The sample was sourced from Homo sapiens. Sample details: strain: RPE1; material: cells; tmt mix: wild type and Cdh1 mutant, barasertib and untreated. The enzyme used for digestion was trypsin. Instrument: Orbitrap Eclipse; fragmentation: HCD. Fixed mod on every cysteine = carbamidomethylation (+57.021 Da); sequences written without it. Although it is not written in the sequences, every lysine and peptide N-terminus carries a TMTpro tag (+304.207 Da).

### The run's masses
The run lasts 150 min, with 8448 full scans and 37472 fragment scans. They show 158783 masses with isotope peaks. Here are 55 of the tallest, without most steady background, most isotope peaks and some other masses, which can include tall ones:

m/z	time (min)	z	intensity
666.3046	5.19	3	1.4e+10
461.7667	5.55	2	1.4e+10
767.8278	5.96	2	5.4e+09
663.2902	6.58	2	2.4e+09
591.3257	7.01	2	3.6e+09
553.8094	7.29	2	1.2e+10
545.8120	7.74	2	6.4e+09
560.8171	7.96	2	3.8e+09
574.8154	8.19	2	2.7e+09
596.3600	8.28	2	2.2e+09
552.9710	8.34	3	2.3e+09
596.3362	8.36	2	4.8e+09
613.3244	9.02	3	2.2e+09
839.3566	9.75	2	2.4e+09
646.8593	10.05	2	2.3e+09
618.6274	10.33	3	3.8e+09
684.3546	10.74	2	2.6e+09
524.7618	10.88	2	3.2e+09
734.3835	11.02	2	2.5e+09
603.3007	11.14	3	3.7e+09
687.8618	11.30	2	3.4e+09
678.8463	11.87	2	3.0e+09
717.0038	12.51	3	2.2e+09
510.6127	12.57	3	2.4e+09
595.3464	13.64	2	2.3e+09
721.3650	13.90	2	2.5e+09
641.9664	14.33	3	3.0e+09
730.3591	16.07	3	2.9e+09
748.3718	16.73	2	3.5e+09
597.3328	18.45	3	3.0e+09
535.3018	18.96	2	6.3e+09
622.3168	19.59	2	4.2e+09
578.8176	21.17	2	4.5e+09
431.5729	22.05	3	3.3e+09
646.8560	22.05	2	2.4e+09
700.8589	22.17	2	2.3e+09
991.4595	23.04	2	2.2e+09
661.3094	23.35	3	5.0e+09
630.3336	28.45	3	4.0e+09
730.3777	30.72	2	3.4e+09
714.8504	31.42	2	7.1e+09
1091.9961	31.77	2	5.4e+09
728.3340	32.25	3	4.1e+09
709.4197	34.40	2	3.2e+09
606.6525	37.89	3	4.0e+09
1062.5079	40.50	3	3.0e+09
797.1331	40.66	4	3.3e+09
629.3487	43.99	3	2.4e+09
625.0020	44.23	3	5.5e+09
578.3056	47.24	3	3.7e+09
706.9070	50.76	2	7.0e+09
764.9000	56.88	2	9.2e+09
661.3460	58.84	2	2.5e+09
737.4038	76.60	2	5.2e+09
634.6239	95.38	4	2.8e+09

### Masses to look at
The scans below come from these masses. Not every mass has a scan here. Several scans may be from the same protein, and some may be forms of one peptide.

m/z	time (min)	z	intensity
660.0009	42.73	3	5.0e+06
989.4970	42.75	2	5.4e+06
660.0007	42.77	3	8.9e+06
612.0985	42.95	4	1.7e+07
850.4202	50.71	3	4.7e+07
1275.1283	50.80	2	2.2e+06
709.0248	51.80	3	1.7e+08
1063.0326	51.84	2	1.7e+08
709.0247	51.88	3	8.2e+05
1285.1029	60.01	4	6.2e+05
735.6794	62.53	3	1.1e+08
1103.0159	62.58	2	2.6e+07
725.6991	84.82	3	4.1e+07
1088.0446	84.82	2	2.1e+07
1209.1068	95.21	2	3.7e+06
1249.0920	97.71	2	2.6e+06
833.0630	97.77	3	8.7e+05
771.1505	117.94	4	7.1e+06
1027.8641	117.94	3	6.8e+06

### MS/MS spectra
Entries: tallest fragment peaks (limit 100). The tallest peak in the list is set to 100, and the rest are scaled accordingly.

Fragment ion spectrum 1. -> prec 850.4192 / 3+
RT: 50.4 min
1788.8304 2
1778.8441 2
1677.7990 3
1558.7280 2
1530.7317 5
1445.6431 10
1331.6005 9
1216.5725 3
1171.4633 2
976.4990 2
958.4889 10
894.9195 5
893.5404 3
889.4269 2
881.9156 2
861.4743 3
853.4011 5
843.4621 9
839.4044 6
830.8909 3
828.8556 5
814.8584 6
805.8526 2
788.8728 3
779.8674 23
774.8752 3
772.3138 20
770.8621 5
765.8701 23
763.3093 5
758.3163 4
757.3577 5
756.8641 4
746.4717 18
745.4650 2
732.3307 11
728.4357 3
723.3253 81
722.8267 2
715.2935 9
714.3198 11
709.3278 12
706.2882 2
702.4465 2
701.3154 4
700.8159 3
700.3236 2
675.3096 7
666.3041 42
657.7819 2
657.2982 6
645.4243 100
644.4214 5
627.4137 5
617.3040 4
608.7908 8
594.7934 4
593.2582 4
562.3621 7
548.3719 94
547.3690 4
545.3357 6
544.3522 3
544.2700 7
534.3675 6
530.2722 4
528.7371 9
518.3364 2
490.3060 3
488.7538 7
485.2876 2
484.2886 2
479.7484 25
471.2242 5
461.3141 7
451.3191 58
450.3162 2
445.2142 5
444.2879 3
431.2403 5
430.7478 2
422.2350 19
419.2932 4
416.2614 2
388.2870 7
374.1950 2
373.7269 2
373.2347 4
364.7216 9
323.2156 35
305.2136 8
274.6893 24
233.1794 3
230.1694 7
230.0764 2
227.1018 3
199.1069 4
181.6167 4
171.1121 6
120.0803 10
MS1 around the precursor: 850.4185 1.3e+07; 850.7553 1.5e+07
Assignment: LRDGDSTSTLEEHS[Phospho]EGK [good]
Peak identities: {"305.2136": "whole tag", "364.7216": "b4-18^2", "373.7269": "b4^2", "422.2350": "b5-18^2", "431.2403": "b5^2", "451.3191": "y1", "471.2242": "y5^2", "728.4357": "b4-18", "843.4621": "b5-18", "861.4743": "b5", "881.9156": "y14-98^2"}

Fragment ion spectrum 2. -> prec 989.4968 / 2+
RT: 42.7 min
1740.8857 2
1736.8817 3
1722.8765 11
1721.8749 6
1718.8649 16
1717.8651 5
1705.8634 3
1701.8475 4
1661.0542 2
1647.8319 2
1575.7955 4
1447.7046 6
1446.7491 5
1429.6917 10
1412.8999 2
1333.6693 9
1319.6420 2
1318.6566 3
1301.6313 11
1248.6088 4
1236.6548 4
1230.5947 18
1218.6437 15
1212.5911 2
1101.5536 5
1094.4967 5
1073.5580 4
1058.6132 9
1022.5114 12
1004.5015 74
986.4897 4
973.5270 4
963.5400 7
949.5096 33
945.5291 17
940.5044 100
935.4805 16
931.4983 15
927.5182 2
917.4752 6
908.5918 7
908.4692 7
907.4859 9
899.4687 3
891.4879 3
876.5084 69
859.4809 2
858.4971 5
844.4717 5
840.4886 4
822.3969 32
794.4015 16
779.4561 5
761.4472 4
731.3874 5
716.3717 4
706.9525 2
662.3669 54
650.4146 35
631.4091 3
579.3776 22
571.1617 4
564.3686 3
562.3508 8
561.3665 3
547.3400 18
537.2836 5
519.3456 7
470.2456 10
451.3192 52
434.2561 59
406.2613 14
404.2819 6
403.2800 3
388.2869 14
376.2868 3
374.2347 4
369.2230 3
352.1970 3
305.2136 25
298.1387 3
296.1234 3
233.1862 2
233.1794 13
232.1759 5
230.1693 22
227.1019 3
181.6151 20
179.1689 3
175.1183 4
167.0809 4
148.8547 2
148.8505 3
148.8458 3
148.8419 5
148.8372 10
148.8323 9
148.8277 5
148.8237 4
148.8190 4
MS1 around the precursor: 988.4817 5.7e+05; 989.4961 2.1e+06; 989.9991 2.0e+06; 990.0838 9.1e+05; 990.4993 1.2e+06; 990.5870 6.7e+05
Assignment: EIDCLS[Phospho]PEAQK [firm]
Peak identities: {"227.1019": "PE internal", "298.1387": "PEA internal", "305.2136": "whole tag", "406.2613": "a1", "434.2561": "b1", "451.3192": "y1", "519.3456": "a2", "547.3400": "b2", "561.3665": "y2-18", "562.3508": "y2-17", "579.3776": "y2", "650.4146": "y3", "662.3669": "b3", "761.4472": "y4-18", "779.4561": "y4", "794.4015": "a4", "822.3969": "b4", "858.4971": "y5-18", "859.4809": "y5-17", "876.5084": "y5", "907.4859": "a5", "917.4752": "b5-18", "935.4805": "b5", "940.5044": "parent-98^2", "945.5291": "y6-98", "1004.5015": "b6-98", "1058.6132": "y7-98", "1101.5536": "b7-98", "1218.6437": "y8-98", "1230.5947": "b8-98", "1301.6313": "b9-98", "1333.6693": "y9-98", "1429.6917": "b10-98", "1446.7491": "y10-98"}

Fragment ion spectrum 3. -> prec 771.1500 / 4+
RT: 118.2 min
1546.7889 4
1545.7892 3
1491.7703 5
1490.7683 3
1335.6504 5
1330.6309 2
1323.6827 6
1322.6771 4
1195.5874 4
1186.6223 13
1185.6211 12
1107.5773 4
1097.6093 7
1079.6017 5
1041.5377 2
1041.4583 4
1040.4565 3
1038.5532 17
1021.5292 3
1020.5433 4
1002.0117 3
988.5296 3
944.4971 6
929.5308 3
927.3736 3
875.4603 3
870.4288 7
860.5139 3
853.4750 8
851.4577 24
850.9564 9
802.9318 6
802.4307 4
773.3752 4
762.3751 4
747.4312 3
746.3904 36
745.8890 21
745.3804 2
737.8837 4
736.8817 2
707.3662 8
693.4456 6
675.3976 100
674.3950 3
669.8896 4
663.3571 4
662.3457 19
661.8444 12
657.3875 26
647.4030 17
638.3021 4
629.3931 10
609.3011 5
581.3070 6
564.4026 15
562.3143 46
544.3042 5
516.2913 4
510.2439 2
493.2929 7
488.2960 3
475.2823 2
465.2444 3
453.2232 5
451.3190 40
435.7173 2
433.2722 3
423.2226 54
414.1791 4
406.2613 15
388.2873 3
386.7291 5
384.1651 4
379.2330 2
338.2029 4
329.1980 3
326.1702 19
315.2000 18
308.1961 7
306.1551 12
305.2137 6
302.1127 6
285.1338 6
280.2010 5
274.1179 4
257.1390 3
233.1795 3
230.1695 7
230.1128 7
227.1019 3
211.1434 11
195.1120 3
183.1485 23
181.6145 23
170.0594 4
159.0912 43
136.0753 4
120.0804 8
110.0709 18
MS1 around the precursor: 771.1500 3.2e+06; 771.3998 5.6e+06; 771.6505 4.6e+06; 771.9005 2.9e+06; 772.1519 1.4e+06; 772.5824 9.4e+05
Assignment: TSS[Phospho]LPPLDWPLPAHFGQCELK [good]
Peak identities: {"110.0709": "imm H", "120.0804": "imm F", "159.0912": "imm W", "183.1485": "LP-28 internal", "195.1120": "PP internal", "211.1434": "LP internal", "257.1390": "HF-28 internal", "274.1179": "DW-28 internal", "285.1338": "HF internal", "302.1127": "DW internal", "305.2137": "whole tag", "306.1551": "PAH internal", "308.1961": "LPP internal", "326.1702": "PLD internal", "379.2330": "PLPA internal", "406.2613": "b1", "423.2226": "PPLD internal", "451.3190": "y1", "453.2232": "PAHF internal", "465.2444": "y9^3", "475.2823": "b2-18", "493.2929": "b2", "510.2439": "PAHFG internal", "516.2913": "PLPAH internal", "562.3143": "b3-98", "564.4026": "y2", "609.3011": "PPLDW internal", "638.3021": "PAHFGQ internal", "661.8444": "y8^2", "662.3457": "y8^2 M+1", "663.3571": "PLPAHF internal", "675.3976": "b4-98", "693.4456": "y3", "736.8817": "y10-18^2", "745.3804": "a4", "745.8890": "y10^2", "746.3904": "y10^2 M+1", "773.3752": "b4", "802.4307": "y11^2", "802.9318": "y11^2 M+1", "850.9564": "y12^2", "853.4750": "y4", "870.4288": "b5", "1020.5433": "y6-18", "1021.5292": "y6-17", "1038.5532": "y6", "1097.6093": "b8-98", "1185.6211": "y7", "1186.6223": "y7 M+1", "1195.5874": "b8", "1322.6771": "y8", "1323.6827": "y8 M+1", "1490.7683": "y10", "1491.7703": "y10 M+1"}

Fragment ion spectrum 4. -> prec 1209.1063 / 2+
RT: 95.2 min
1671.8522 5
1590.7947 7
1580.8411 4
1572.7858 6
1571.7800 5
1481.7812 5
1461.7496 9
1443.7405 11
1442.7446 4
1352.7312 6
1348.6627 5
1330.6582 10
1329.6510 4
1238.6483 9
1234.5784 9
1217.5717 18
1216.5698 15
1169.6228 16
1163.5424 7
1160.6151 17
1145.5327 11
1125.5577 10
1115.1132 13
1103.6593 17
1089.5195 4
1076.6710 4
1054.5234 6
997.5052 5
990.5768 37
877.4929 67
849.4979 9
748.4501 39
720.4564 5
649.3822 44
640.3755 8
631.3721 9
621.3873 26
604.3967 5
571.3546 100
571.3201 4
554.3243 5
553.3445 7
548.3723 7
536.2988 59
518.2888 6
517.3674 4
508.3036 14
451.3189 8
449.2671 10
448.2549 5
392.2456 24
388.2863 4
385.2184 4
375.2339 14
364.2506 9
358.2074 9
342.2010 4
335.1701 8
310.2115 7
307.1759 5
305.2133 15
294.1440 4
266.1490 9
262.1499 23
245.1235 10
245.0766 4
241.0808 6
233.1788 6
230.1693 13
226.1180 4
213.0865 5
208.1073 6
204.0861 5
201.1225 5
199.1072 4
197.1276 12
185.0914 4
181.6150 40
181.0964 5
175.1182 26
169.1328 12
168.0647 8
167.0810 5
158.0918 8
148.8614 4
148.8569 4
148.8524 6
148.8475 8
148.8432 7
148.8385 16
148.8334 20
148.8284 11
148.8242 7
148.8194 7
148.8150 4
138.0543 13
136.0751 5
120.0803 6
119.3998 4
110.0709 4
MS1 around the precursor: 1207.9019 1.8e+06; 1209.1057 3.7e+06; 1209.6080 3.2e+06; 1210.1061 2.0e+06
Assignment: SGSIVELIAGGGSSCS[Phospho]PVLSR [good]
Peak identities: {"158.0918": "y1-17", "169.1328": "PV-28 internal", "175.1182": "y1", "197.1276": "PV internal", "201.1225": "SI internal", "245.1235": "y2-17", "262.1499": "y2", "305.2133": "whole tag", "310.2115": "PVL internal", "342.2010": "IVE internal", "358.2074": "y3-17", "364.2506": "a1", "375.2339": "y3", "392.2456": "b1", "449.2671": "b2", "508.3036": "a3", "518.2888": "b3-18", "536.2988": "b3", "553.3445": "y5-18", "554.3243": "y5-17", "571.3546": "y5", "621.3873": "a4", "631.3721": "b4-18", "640.3755": "y6-98", "649.3822": "b4", "720.4564": "a5", "748.4501": "b5", "849.4979": "a6", "877.4929": "b6", "990.5768": "b7", "1103.6593": "b8", "1145.5327": "y12-98", "1216.5698": "y13-98", "1217.5717": "y13-98 M+1", "1329.6510": "y14-98", "1442.7446": "y15-98", "1571.7800": "y16-98", "1572.7858": "y16-98 M+1"}

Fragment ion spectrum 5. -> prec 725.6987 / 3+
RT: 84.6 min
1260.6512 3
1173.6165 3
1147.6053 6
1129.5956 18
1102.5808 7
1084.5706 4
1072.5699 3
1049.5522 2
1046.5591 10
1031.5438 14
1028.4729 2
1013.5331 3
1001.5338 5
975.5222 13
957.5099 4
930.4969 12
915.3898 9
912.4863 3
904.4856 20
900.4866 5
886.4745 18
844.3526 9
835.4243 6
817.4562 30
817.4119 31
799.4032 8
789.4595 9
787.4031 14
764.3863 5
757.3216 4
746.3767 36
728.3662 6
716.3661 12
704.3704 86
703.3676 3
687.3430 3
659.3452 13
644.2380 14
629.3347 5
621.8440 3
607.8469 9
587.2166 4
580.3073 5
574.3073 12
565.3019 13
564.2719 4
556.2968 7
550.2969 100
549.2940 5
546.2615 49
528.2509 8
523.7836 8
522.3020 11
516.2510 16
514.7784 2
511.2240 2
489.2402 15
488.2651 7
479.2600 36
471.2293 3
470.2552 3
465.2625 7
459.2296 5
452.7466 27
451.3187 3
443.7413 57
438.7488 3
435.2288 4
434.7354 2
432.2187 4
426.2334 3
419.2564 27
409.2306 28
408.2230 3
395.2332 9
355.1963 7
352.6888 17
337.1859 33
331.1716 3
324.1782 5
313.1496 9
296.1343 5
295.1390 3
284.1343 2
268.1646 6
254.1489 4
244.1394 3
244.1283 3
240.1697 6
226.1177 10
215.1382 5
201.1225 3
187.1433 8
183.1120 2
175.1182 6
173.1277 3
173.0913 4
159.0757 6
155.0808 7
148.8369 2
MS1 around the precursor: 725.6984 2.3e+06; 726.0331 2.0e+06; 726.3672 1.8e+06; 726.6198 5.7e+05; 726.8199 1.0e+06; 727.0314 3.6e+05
Assignment: NMPGLSAATLASLGGTSS[Phospho]R [fair]; NMPGLSAATLASLGGTS[Phospho]SR [speculative]
These differ only in where the modification sits.
Peak identities, taking the likeliest candidate: {"155.0808": "PG internal", "159.0757": "SA internal", "173.0913": "AT internal", "173.1277": "LS-28 internal", "175.1182": "y1", "183.1120": "LS-18 internal", "187.1433": "TL-28 internal", "201.1225": "LS internal", "215.1382": "TL internal", "226.1177": "AAT-18 internal", "244.1283": "AAT internal", "244.1394": "y2-98", "268.1646": "PGL internal", "331.1716": "y3-98", "355.1963": "PGLS internal", "419.2564": "b1", "426.2334": "PGLSA internal", "432.2187": "y4-98", "489.2402": "y5-98", "522.3020": "a2", "546.2615": "y6-98", "550.2969": "b2", "587.2166": "y5", "629.3347": "b3-18", "644.2380": "y6", "659.3452": "y7-98", "687.3430": "b4-17", "704.3704": "b4", "746.3767": "y8-98", "757.3216": "y7", "789.4595": "a5", "817.4119": "y9-98", "817.4562": "b5", "844.3526": "y8", "886.4745": "b6-18", "904.4856": "b6", "915.3898": "y9", "930.4969": "y10-98", "957.5099": "b7-18", "975.5222": "b7", "1028.4729": "y10", "1031.5438": "y11-98", "1046.5591": "b8", "1102.5808": "y12-98", "1129.5956": "b9-18", "1147.6053": "b9", "1173.6165": "y13-98", "1260.6512": "y14-98"}

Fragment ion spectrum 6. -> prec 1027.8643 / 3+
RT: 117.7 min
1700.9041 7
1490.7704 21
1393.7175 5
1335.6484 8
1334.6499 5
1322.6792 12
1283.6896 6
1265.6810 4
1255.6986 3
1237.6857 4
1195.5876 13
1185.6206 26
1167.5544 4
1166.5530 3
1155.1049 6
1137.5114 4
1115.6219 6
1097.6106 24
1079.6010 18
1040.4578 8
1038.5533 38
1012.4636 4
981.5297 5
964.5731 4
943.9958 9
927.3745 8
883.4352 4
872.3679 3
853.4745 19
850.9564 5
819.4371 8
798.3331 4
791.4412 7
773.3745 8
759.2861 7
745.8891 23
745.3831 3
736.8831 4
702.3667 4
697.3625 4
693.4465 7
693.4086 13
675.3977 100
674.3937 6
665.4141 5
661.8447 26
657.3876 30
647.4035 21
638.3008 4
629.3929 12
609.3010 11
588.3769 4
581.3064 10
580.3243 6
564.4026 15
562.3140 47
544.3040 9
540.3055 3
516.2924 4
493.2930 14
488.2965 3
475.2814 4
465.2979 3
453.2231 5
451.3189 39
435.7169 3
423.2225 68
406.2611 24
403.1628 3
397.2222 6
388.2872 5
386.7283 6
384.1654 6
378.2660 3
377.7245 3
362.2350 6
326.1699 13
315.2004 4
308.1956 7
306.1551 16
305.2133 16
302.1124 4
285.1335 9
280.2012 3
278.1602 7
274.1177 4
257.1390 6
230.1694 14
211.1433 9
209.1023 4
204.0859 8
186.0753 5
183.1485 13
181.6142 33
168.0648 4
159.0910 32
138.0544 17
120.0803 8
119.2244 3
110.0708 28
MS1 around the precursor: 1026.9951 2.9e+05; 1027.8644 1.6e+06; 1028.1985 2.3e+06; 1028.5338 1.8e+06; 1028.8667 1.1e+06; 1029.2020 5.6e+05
The same neutral mass as scan 3, at another charge and at about the same time. Shared peaks include scan 3's y4, y6, y7, y8, y8^2, y10, y10^2 and y12^2.
Assignment: TSS[Phospho]LPPLDWPLPAHFGQCELK [good]
Peak identities: {"110.0708": "imm H", "120.0803": "imm F", "159.0910": "imm W", "183.1485": "LP-28 internal", "209.1023": "AH internal", "211.1433": "LP internal", "257.1390": "HF-28 internal", "274.1177": "DW-28 internal", "285.1335": "HF internal", "302.1124": "DW internal", "305.2133": "whole tag", "306.1551": "PAH internal", "308.1956": "LPP internal", "326.1699": "PLD internal", "378.2660": "a1", "397.2222": "WPL internal", "403.1628": "CEL internal", "406.2611": "b1", "423.2225": "PPLD internal", "451.3189": "y1", "453.2231": "PAHF internal", "465.2979": "a2", "475.2814": "b2-18", "493.2930": "b2", "516.2924": "PLPAH internal", "562.3140": "b3-98", "564.4026": "y2", "609.3010": "PPLDW internal", "638.3008": "PAHFGQ internal", "661.8447": "y8^2", "675.3977": "b4-98", "693.4465": "y3", "697.3625": "y9^2", "736.8831": "y10-18^2", "745.3831": "a4", "745.8891": "y10^2", "773.3745": "b4", "850.9564": "y12^2", "853.4745": "y4", "943.9958": "y13^2", "981.5297": "y5", "1038.5533": "y6", "1097.6106": "b8-98", "1155.1049": "y17^2", "1185.6206": "y7", "1195.5876": "b8", "1283.6896": "b9-98", "1322.6792": "y8", "1393.7175": "y9", "1490.7704": "y10", "1700.9041": "y12"}

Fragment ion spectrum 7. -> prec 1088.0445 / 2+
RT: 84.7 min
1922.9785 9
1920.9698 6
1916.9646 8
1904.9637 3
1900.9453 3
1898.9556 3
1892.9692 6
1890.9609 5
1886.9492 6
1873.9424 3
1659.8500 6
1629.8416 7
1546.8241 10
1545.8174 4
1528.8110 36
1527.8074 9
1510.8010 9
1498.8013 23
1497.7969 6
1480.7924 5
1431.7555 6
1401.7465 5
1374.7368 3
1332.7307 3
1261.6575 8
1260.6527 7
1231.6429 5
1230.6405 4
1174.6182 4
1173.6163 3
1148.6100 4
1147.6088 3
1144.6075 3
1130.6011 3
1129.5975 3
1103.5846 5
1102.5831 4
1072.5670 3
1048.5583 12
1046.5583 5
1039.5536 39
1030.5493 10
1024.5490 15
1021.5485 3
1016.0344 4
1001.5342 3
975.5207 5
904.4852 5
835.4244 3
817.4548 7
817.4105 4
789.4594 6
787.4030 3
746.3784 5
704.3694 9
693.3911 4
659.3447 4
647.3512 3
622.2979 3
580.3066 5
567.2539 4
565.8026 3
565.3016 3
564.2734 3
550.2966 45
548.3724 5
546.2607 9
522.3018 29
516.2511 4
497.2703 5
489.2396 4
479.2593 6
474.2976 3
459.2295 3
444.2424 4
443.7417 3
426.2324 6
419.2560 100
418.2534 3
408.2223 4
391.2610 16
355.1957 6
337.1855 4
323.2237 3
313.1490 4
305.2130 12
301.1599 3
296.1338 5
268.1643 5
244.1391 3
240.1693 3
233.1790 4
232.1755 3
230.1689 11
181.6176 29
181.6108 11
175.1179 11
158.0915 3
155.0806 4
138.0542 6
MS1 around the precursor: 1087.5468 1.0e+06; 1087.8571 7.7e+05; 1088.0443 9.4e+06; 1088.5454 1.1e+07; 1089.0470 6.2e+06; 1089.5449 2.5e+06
Assignment: NMPGLSAATLASLGGTSS[Phospho]R [fair]; NMPGLSAATLASLGGTS[Phospho]SR [speculative]; NMPGLSAATLASLGGT[Phospho]SSR [speculative]
These differ only in where the modification sits.
Peak identities, taking the likeliest candidate: {"158.0915": "y1-17", "175.1179": "y1", "244.1391": "y2-98", "268.1643": "PGL internal", "305.2130": "whole tag", "355.1957": "PGLS internal", "391.2610": "a1", "419.2560": "b1", "426.2324": "PGLSA internal", "489.2396": "y5-98", "497.2703": "PGLSAA internal", "522.3018": "a2", "546.2607": "y6-98", "550.2966": "b2", "647.3512": "b3", "659.3447": "y7-98", "704.3694": "b4", "746.3784": "y8-98", "789.4594": "a5", "817.4105": "y9-98", "817.4548": "b5", "904.4852": "b6", "975.5207": "b7", "1046.5583": "b8", "1102.5831": "y12-98", "1103.5846": "y12-98 M+1", "1129.5975": "b9-18", "1130.6011": "b9-18 M+1", "1147.6088": "b9", "1148.6100": "b9 M+1", "1173.6163": "y13-98", "1174.6182": "y13-98 M+1", "1260.6527": "y14-98", "1261.6575": "y14-98 M+1", "1527.8074": "y17-98"}

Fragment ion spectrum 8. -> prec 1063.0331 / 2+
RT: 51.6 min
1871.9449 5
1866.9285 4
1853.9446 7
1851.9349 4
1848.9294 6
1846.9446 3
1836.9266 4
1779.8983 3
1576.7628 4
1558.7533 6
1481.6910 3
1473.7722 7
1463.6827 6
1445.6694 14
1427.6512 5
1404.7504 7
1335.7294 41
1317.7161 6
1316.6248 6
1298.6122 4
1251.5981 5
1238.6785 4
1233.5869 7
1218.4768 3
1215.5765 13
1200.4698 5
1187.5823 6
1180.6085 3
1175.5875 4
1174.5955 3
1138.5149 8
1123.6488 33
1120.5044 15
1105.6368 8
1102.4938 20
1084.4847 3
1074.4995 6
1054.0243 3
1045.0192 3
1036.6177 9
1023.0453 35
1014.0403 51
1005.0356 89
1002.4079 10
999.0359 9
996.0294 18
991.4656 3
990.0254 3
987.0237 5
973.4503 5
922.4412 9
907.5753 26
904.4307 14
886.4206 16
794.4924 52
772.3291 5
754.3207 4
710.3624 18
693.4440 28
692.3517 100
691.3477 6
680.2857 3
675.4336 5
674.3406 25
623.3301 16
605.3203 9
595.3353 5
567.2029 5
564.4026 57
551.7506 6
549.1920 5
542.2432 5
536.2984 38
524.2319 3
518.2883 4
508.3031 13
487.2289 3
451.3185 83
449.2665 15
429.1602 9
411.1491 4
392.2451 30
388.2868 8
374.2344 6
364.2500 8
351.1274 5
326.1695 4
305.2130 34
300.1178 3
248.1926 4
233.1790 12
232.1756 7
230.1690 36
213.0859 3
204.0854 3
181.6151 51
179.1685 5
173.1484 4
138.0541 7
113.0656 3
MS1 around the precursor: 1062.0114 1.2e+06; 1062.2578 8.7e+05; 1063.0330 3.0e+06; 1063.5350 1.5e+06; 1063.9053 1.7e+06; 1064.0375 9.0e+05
Assignment: SGSSS[Phospho]PDSEITELK [firm]
Peak identities: {"213.0859": "PD internal", "300.1178": "PDS internal", "305.2130": "whole tag", "364.2500": "a1", "392.2451": "b1", "429.1602": "PDSE internal", "449.2665": "b2", "451.3185": "y1", "508.3031": "a3", "518.2883": "b3-18", "536.2984": "b3", "542.2432": "PDSEI internal", "564.4026": "y2", "595.3353": "a4", "605.3203": "b4-18", "623.3301": "b4", "675.4336": "y3-18", "692.3517": "b5-98", "693.4440": "y3", "794.4924": "y4", "904.4307": "b7-98", "907.5753": "y5", "991.4656": "b8-98", "1002.4079": "b7", "1014.0403": "parent-98^2", "1036.6177": "y6", "1054.0243": "parent-18^2", "1105.6368": "y7-18", "1120.5044": "b9-98", "1123.6488": "y7", "1200.4698": "b9-18", "1218.4768": "b9", "1233.5869": "b10-98", "1238.6785": "y8", "1317.7161": "y9-18", "1335.7294": "y9", "1404.7504": "y10-98", "1463.6827": "b12-98", "1576.7628": "b13-98"}

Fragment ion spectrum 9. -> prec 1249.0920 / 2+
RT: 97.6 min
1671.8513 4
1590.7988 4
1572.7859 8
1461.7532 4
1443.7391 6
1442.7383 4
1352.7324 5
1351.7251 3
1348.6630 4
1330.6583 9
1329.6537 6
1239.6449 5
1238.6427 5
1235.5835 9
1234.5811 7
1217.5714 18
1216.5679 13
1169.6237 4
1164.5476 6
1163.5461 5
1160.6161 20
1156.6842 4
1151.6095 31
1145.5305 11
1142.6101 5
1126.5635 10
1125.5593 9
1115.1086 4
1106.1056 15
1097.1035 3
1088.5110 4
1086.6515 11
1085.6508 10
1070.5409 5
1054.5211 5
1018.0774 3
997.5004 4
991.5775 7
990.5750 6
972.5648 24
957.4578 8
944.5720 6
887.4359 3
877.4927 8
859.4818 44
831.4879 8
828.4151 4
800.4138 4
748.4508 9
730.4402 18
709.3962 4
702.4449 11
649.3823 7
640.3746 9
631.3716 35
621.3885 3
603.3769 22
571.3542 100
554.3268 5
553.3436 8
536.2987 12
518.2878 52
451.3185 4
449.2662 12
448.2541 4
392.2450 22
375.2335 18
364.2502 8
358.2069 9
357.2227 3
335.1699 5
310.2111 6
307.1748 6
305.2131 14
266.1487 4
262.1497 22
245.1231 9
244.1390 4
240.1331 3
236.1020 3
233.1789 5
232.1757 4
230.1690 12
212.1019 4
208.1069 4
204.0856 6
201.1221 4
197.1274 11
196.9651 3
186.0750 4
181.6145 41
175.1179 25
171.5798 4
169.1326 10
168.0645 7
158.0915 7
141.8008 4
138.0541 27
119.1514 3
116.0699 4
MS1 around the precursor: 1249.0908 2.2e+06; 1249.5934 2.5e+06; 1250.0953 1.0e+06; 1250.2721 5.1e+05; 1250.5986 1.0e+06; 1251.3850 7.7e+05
Relative to scan 4, this peptide measures about 79.97 Da heavier. The peaks in common include scan 4's b1, b2, y1, y2, y3 and y5. Moved by the same mass: scan 4's b5 to 828.4151, b6 to 957.4578, b7 to 1070.5409.
Assignment: SGS[Phospho]IVELIAGGGSSCS[Phospho]PVLSR [firm]
Peak identities: {"158.0915": "y1-17", "169.1326": "PV-28 internal", "175.1179": "y1", "197.1274": "PV internal", "201.1221": "LS internal", "244.1390": "y2-18", "245.1231": "y2-17", "262.1497": "y2", "305.2131": "whole tag", "310.2111": "PVL internal", "357.2227": "y3-18", "358.2069": "y3-17", "364.2502": "a1", "375.2335": "y3", "392.2450": "b1", "449.2662": "b2", "518.2878": "b3-98", "553.3436": "y5-18", "554.3268": "y5-17", "571.3542": "y5", "631.3716": "b4-98", "640.3746": "y6-98", "730.4402": "b5-98", "828.4151": "b5", "859.4818": "b6-98", "887.4359": "y8-98", "957.4578": "b6", "972.5648": "b7-98", "1070.5409": "b7", "1085.6508": "b8-98", "1086.6515": "b8-98 M+1", "1088.5110": "y11-98", "1145.5305": "y12-98", "1156.6842": "b9-98", "1216.5679": "y13-98", "1217.5714": "y13-98 M+1", "1329.6537": "y14-98", "1330.6583": "y14-98 M+1", "1442.7383": "y15-98", "1443.7391": "y15-98 M+1"}

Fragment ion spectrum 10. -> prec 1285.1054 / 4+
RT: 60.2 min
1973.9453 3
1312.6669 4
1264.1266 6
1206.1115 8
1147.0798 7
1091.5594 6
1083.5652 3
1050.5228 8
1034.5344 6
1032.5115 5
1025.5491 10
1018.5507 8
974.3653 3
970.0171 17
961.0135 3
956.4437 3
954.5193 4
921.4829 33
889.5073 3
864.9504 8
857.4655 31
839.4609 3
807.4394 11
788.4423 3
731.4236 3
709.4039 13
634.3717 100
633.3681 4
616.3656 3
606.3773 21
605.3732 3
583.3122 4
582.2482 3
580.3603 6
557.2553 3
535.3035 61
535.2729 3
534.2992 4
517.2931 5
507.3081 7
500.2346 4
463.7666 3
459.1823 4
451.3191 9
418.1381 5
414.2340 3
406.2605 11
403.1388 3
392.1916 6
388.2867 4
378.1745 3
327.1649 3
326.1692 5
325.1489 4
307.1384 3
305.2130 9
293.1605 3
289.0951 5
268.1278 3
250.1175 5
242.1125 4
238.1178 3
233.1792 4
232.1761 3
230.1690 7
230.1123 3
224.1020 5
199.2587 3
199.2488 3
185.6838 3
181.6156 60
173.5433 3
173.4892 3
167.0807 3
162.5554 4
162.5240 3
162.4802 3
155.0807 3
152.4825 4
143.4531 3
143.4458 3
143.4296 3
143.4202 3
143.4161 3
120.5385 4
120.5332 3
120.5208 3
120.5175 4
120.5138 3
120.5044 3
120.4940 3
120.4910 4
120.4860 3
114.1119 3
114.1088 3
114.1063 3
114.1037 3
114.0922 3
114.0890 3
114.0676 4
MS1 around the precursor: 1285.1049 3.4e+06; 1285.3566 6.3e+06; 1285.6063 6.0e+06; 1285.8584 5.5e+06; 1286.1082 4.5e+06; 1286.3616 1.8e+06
Assignment: TEVPGS[Phospho]PAGTEGNCQEATGPSTVDTQNEPLDMKEPDEEK [good]
Peak identities: {"155.0807": "PG internal", "224.1020": "GPS-18 internal", "230.1123": "TQ internal", "242.1125": "GPS internal", "289.0951": "CQ internal", "305.2130": "whole tag", "326.1692": "EVP internal", "327.1649": "PAGT internal", "403.1388": "NCQ internal", "406.2605": "b1", "418.1381": "CQE internal", "451.3191": "y1", "459.1823": "DTQN internal", "500.2346": "PSTVD internal", "507.3081": "a2", "517.2931": "b2-18", "535.3035": "b2", "580.3603": "y2", "606.3773": "a3", "616.3656": "b3-18", "634.3717": "b3", "709.4039": "y3", "731.4236": "b4", "788.4423": "b5", "807.4394": "y8^2", "857.4655": "b6-98", "864.9504": "y9^2", "889.5073": "PLDMK internal", "921.4829": "y5", "954.5193": "b7-98", "961.0135": "y11-18^2", "970.0171": "y11^2", "1018.5507": "PLDMKE internal", "1025.5491": "b8-98", "1032.5115": "y6-18", "1034.5344": "y12^2", "1050.5228": "y6", "1091.5594": "y13^2", "1147.0798": "y14-17^2", "1206.1115": "y15^2", "1312.6669": "b11-98"}

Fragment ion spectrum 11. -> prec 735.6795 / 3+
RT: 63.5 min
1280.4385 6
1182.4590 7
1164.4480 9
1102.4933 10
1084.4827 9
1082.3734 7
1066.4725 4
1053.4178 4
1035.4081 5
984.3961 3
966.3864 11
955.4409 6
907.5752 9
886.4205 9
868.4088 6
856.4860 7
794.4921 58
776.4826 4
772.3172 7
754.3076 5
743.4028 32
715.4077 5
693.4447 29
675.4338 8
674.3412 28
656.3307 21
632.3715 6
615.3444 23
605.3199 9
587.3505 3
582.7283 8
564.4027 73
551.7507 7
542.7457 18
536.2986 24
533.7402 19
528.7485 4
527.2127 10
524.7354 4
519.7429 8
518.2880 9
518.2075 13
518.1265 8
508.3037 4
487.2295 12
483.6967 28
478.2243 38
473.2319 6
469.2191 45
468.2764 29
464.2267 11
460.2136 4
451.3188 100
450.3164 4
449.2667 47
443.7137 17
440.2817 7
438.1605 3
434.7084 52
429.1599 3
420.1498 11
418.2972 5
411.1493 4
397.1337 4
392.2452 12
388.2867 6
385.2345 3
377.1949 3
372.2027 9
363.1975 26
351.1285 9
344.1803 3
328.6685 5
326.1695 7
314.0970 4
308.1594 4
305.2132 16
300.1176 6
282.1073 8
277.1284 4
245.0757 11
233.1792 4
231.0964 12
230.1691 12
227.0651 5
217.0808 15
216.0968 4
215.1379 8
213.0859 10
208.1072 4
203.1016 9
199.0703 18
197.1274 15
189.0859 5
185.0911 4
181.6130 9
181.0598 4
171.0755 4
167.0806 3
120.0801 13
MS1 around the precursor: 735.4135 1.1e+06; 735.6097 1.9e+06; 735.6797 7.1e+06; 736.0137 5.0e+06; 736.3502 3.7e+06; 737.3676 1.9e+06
Relative to scan 8, this peptide measures about 79.97 Da heavier. The peaks in common include that scan's b1, b2, b3, y1, y2, y3, y4 and y5. Moved by the same mass: scan 8's b7 to 1082.3734.
Assignment: SGSS[Phospho]S[Phospho]PDSEITELK [firm]
Peak identities: {"282.1073": "PDS-18 internal", "300.1176": "PDS internal", "305.2132": "whole tag", "326.1695": "EIT-18 internal", "344.1803": "EIT internal", "392.2452": "b1", "429.1599": "PDSE internal", "449.2667": "b2", "451.3188": "y1", "508.3037": "a3", "518.2880": "b3-18", "536.2986": "b3", "564.4027": "y2", "605.3199": "b4-98", "675.4338": "y3-18", "693.4447": "y3", "772.3172": "b5-98", "776.4826": "y4-18", "794.4921": "y4", "907.5752": "y5", "984.3961": "b7-98", "1082.3734": "b7", "1280.4385": "b9-18"}

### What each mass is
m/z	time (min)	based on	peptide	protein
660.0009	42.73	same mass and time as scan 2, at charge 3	EIDCLS[Phospho]PEAQK	LRRFIP1
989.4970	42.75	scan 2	EIDCLS[Phospho]PEAQK	LRRFIP1
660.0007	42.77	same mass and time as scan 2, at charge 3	EIDCLS[Phospho]PEAQK	LRRFIP1
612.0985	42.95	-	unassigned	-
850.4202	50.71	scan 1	LRDGDSTSTLEEHS[Phospho]EGK	HTT
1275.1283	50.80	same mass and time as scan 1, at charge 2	LRDGDSTSTLEEHS[Phospho]EGK	HTT
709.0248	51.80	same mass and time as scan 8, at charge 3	SGSSS[Phospho]PDSEITELK	CTPS1
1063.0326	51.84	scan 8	SGSSS[Phospho]PDSEITELK	CTPS1
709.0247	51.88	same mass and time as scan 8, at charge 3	SGSSS[Phospho]PDSEITELK	CTPS1
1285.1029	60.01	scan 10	TEVPGS[Phospho]PAGTEGNCQEATGPSTVDTQNEPLDMKEPDEEK	LRRFIP1
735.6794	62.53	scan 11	SGSS[Phospho]S[Phospho]PDSEITELK	CTPS1
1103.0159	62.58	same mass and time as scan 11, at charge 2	SGSS[Phospho]S[Phospho]PDSEITELK	CTPS1
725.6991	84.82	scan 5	NMPGLSAATLASLGGTSS[Phospho]R (site uncertain)	LRRFIP1
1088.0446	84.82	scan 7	NMPGLSAATLASLGGTSS[Phospho]R (site uncertain)	LRRFIP1
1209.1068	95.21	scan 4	SGSIVELIAGGGSSCS[Phospho]PVLSR	HTT
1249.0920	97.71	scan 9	SGS[Phospho]IVELIAGGGSSCS[Phospho]PVLSR	HTT
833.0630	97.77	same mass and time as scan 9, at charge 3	SGS[Phospho]IVELIAGGGSSCS[Phospho]PVLSR	HTT
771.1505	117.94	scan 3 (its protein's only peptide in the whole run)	TSS[Phospho]LPPLDWPLPAHFGQCELK	NFATC3 (rests on one peptide)
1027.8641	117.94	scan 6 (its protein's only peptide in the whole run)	TSS[Phospho]LPPLDWPLPAHFGQCELK	NFATC3 (rests on one peptide)

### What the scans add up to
- Scans 1, 4 and 9: 2 peptides of Huntingtin (HTT, P42858). These scans cover residues 417-437 and 1714-1730 of its 3142 residues.
- Scans 2, 5, 7 and 10: 3 peptides of Leucine-rich repeat flightless-interacting protein 1 (LRRFIP1, Q32MZ4). These scans cover residues 11-21, 99-117 and 516-554 of its 808 residues.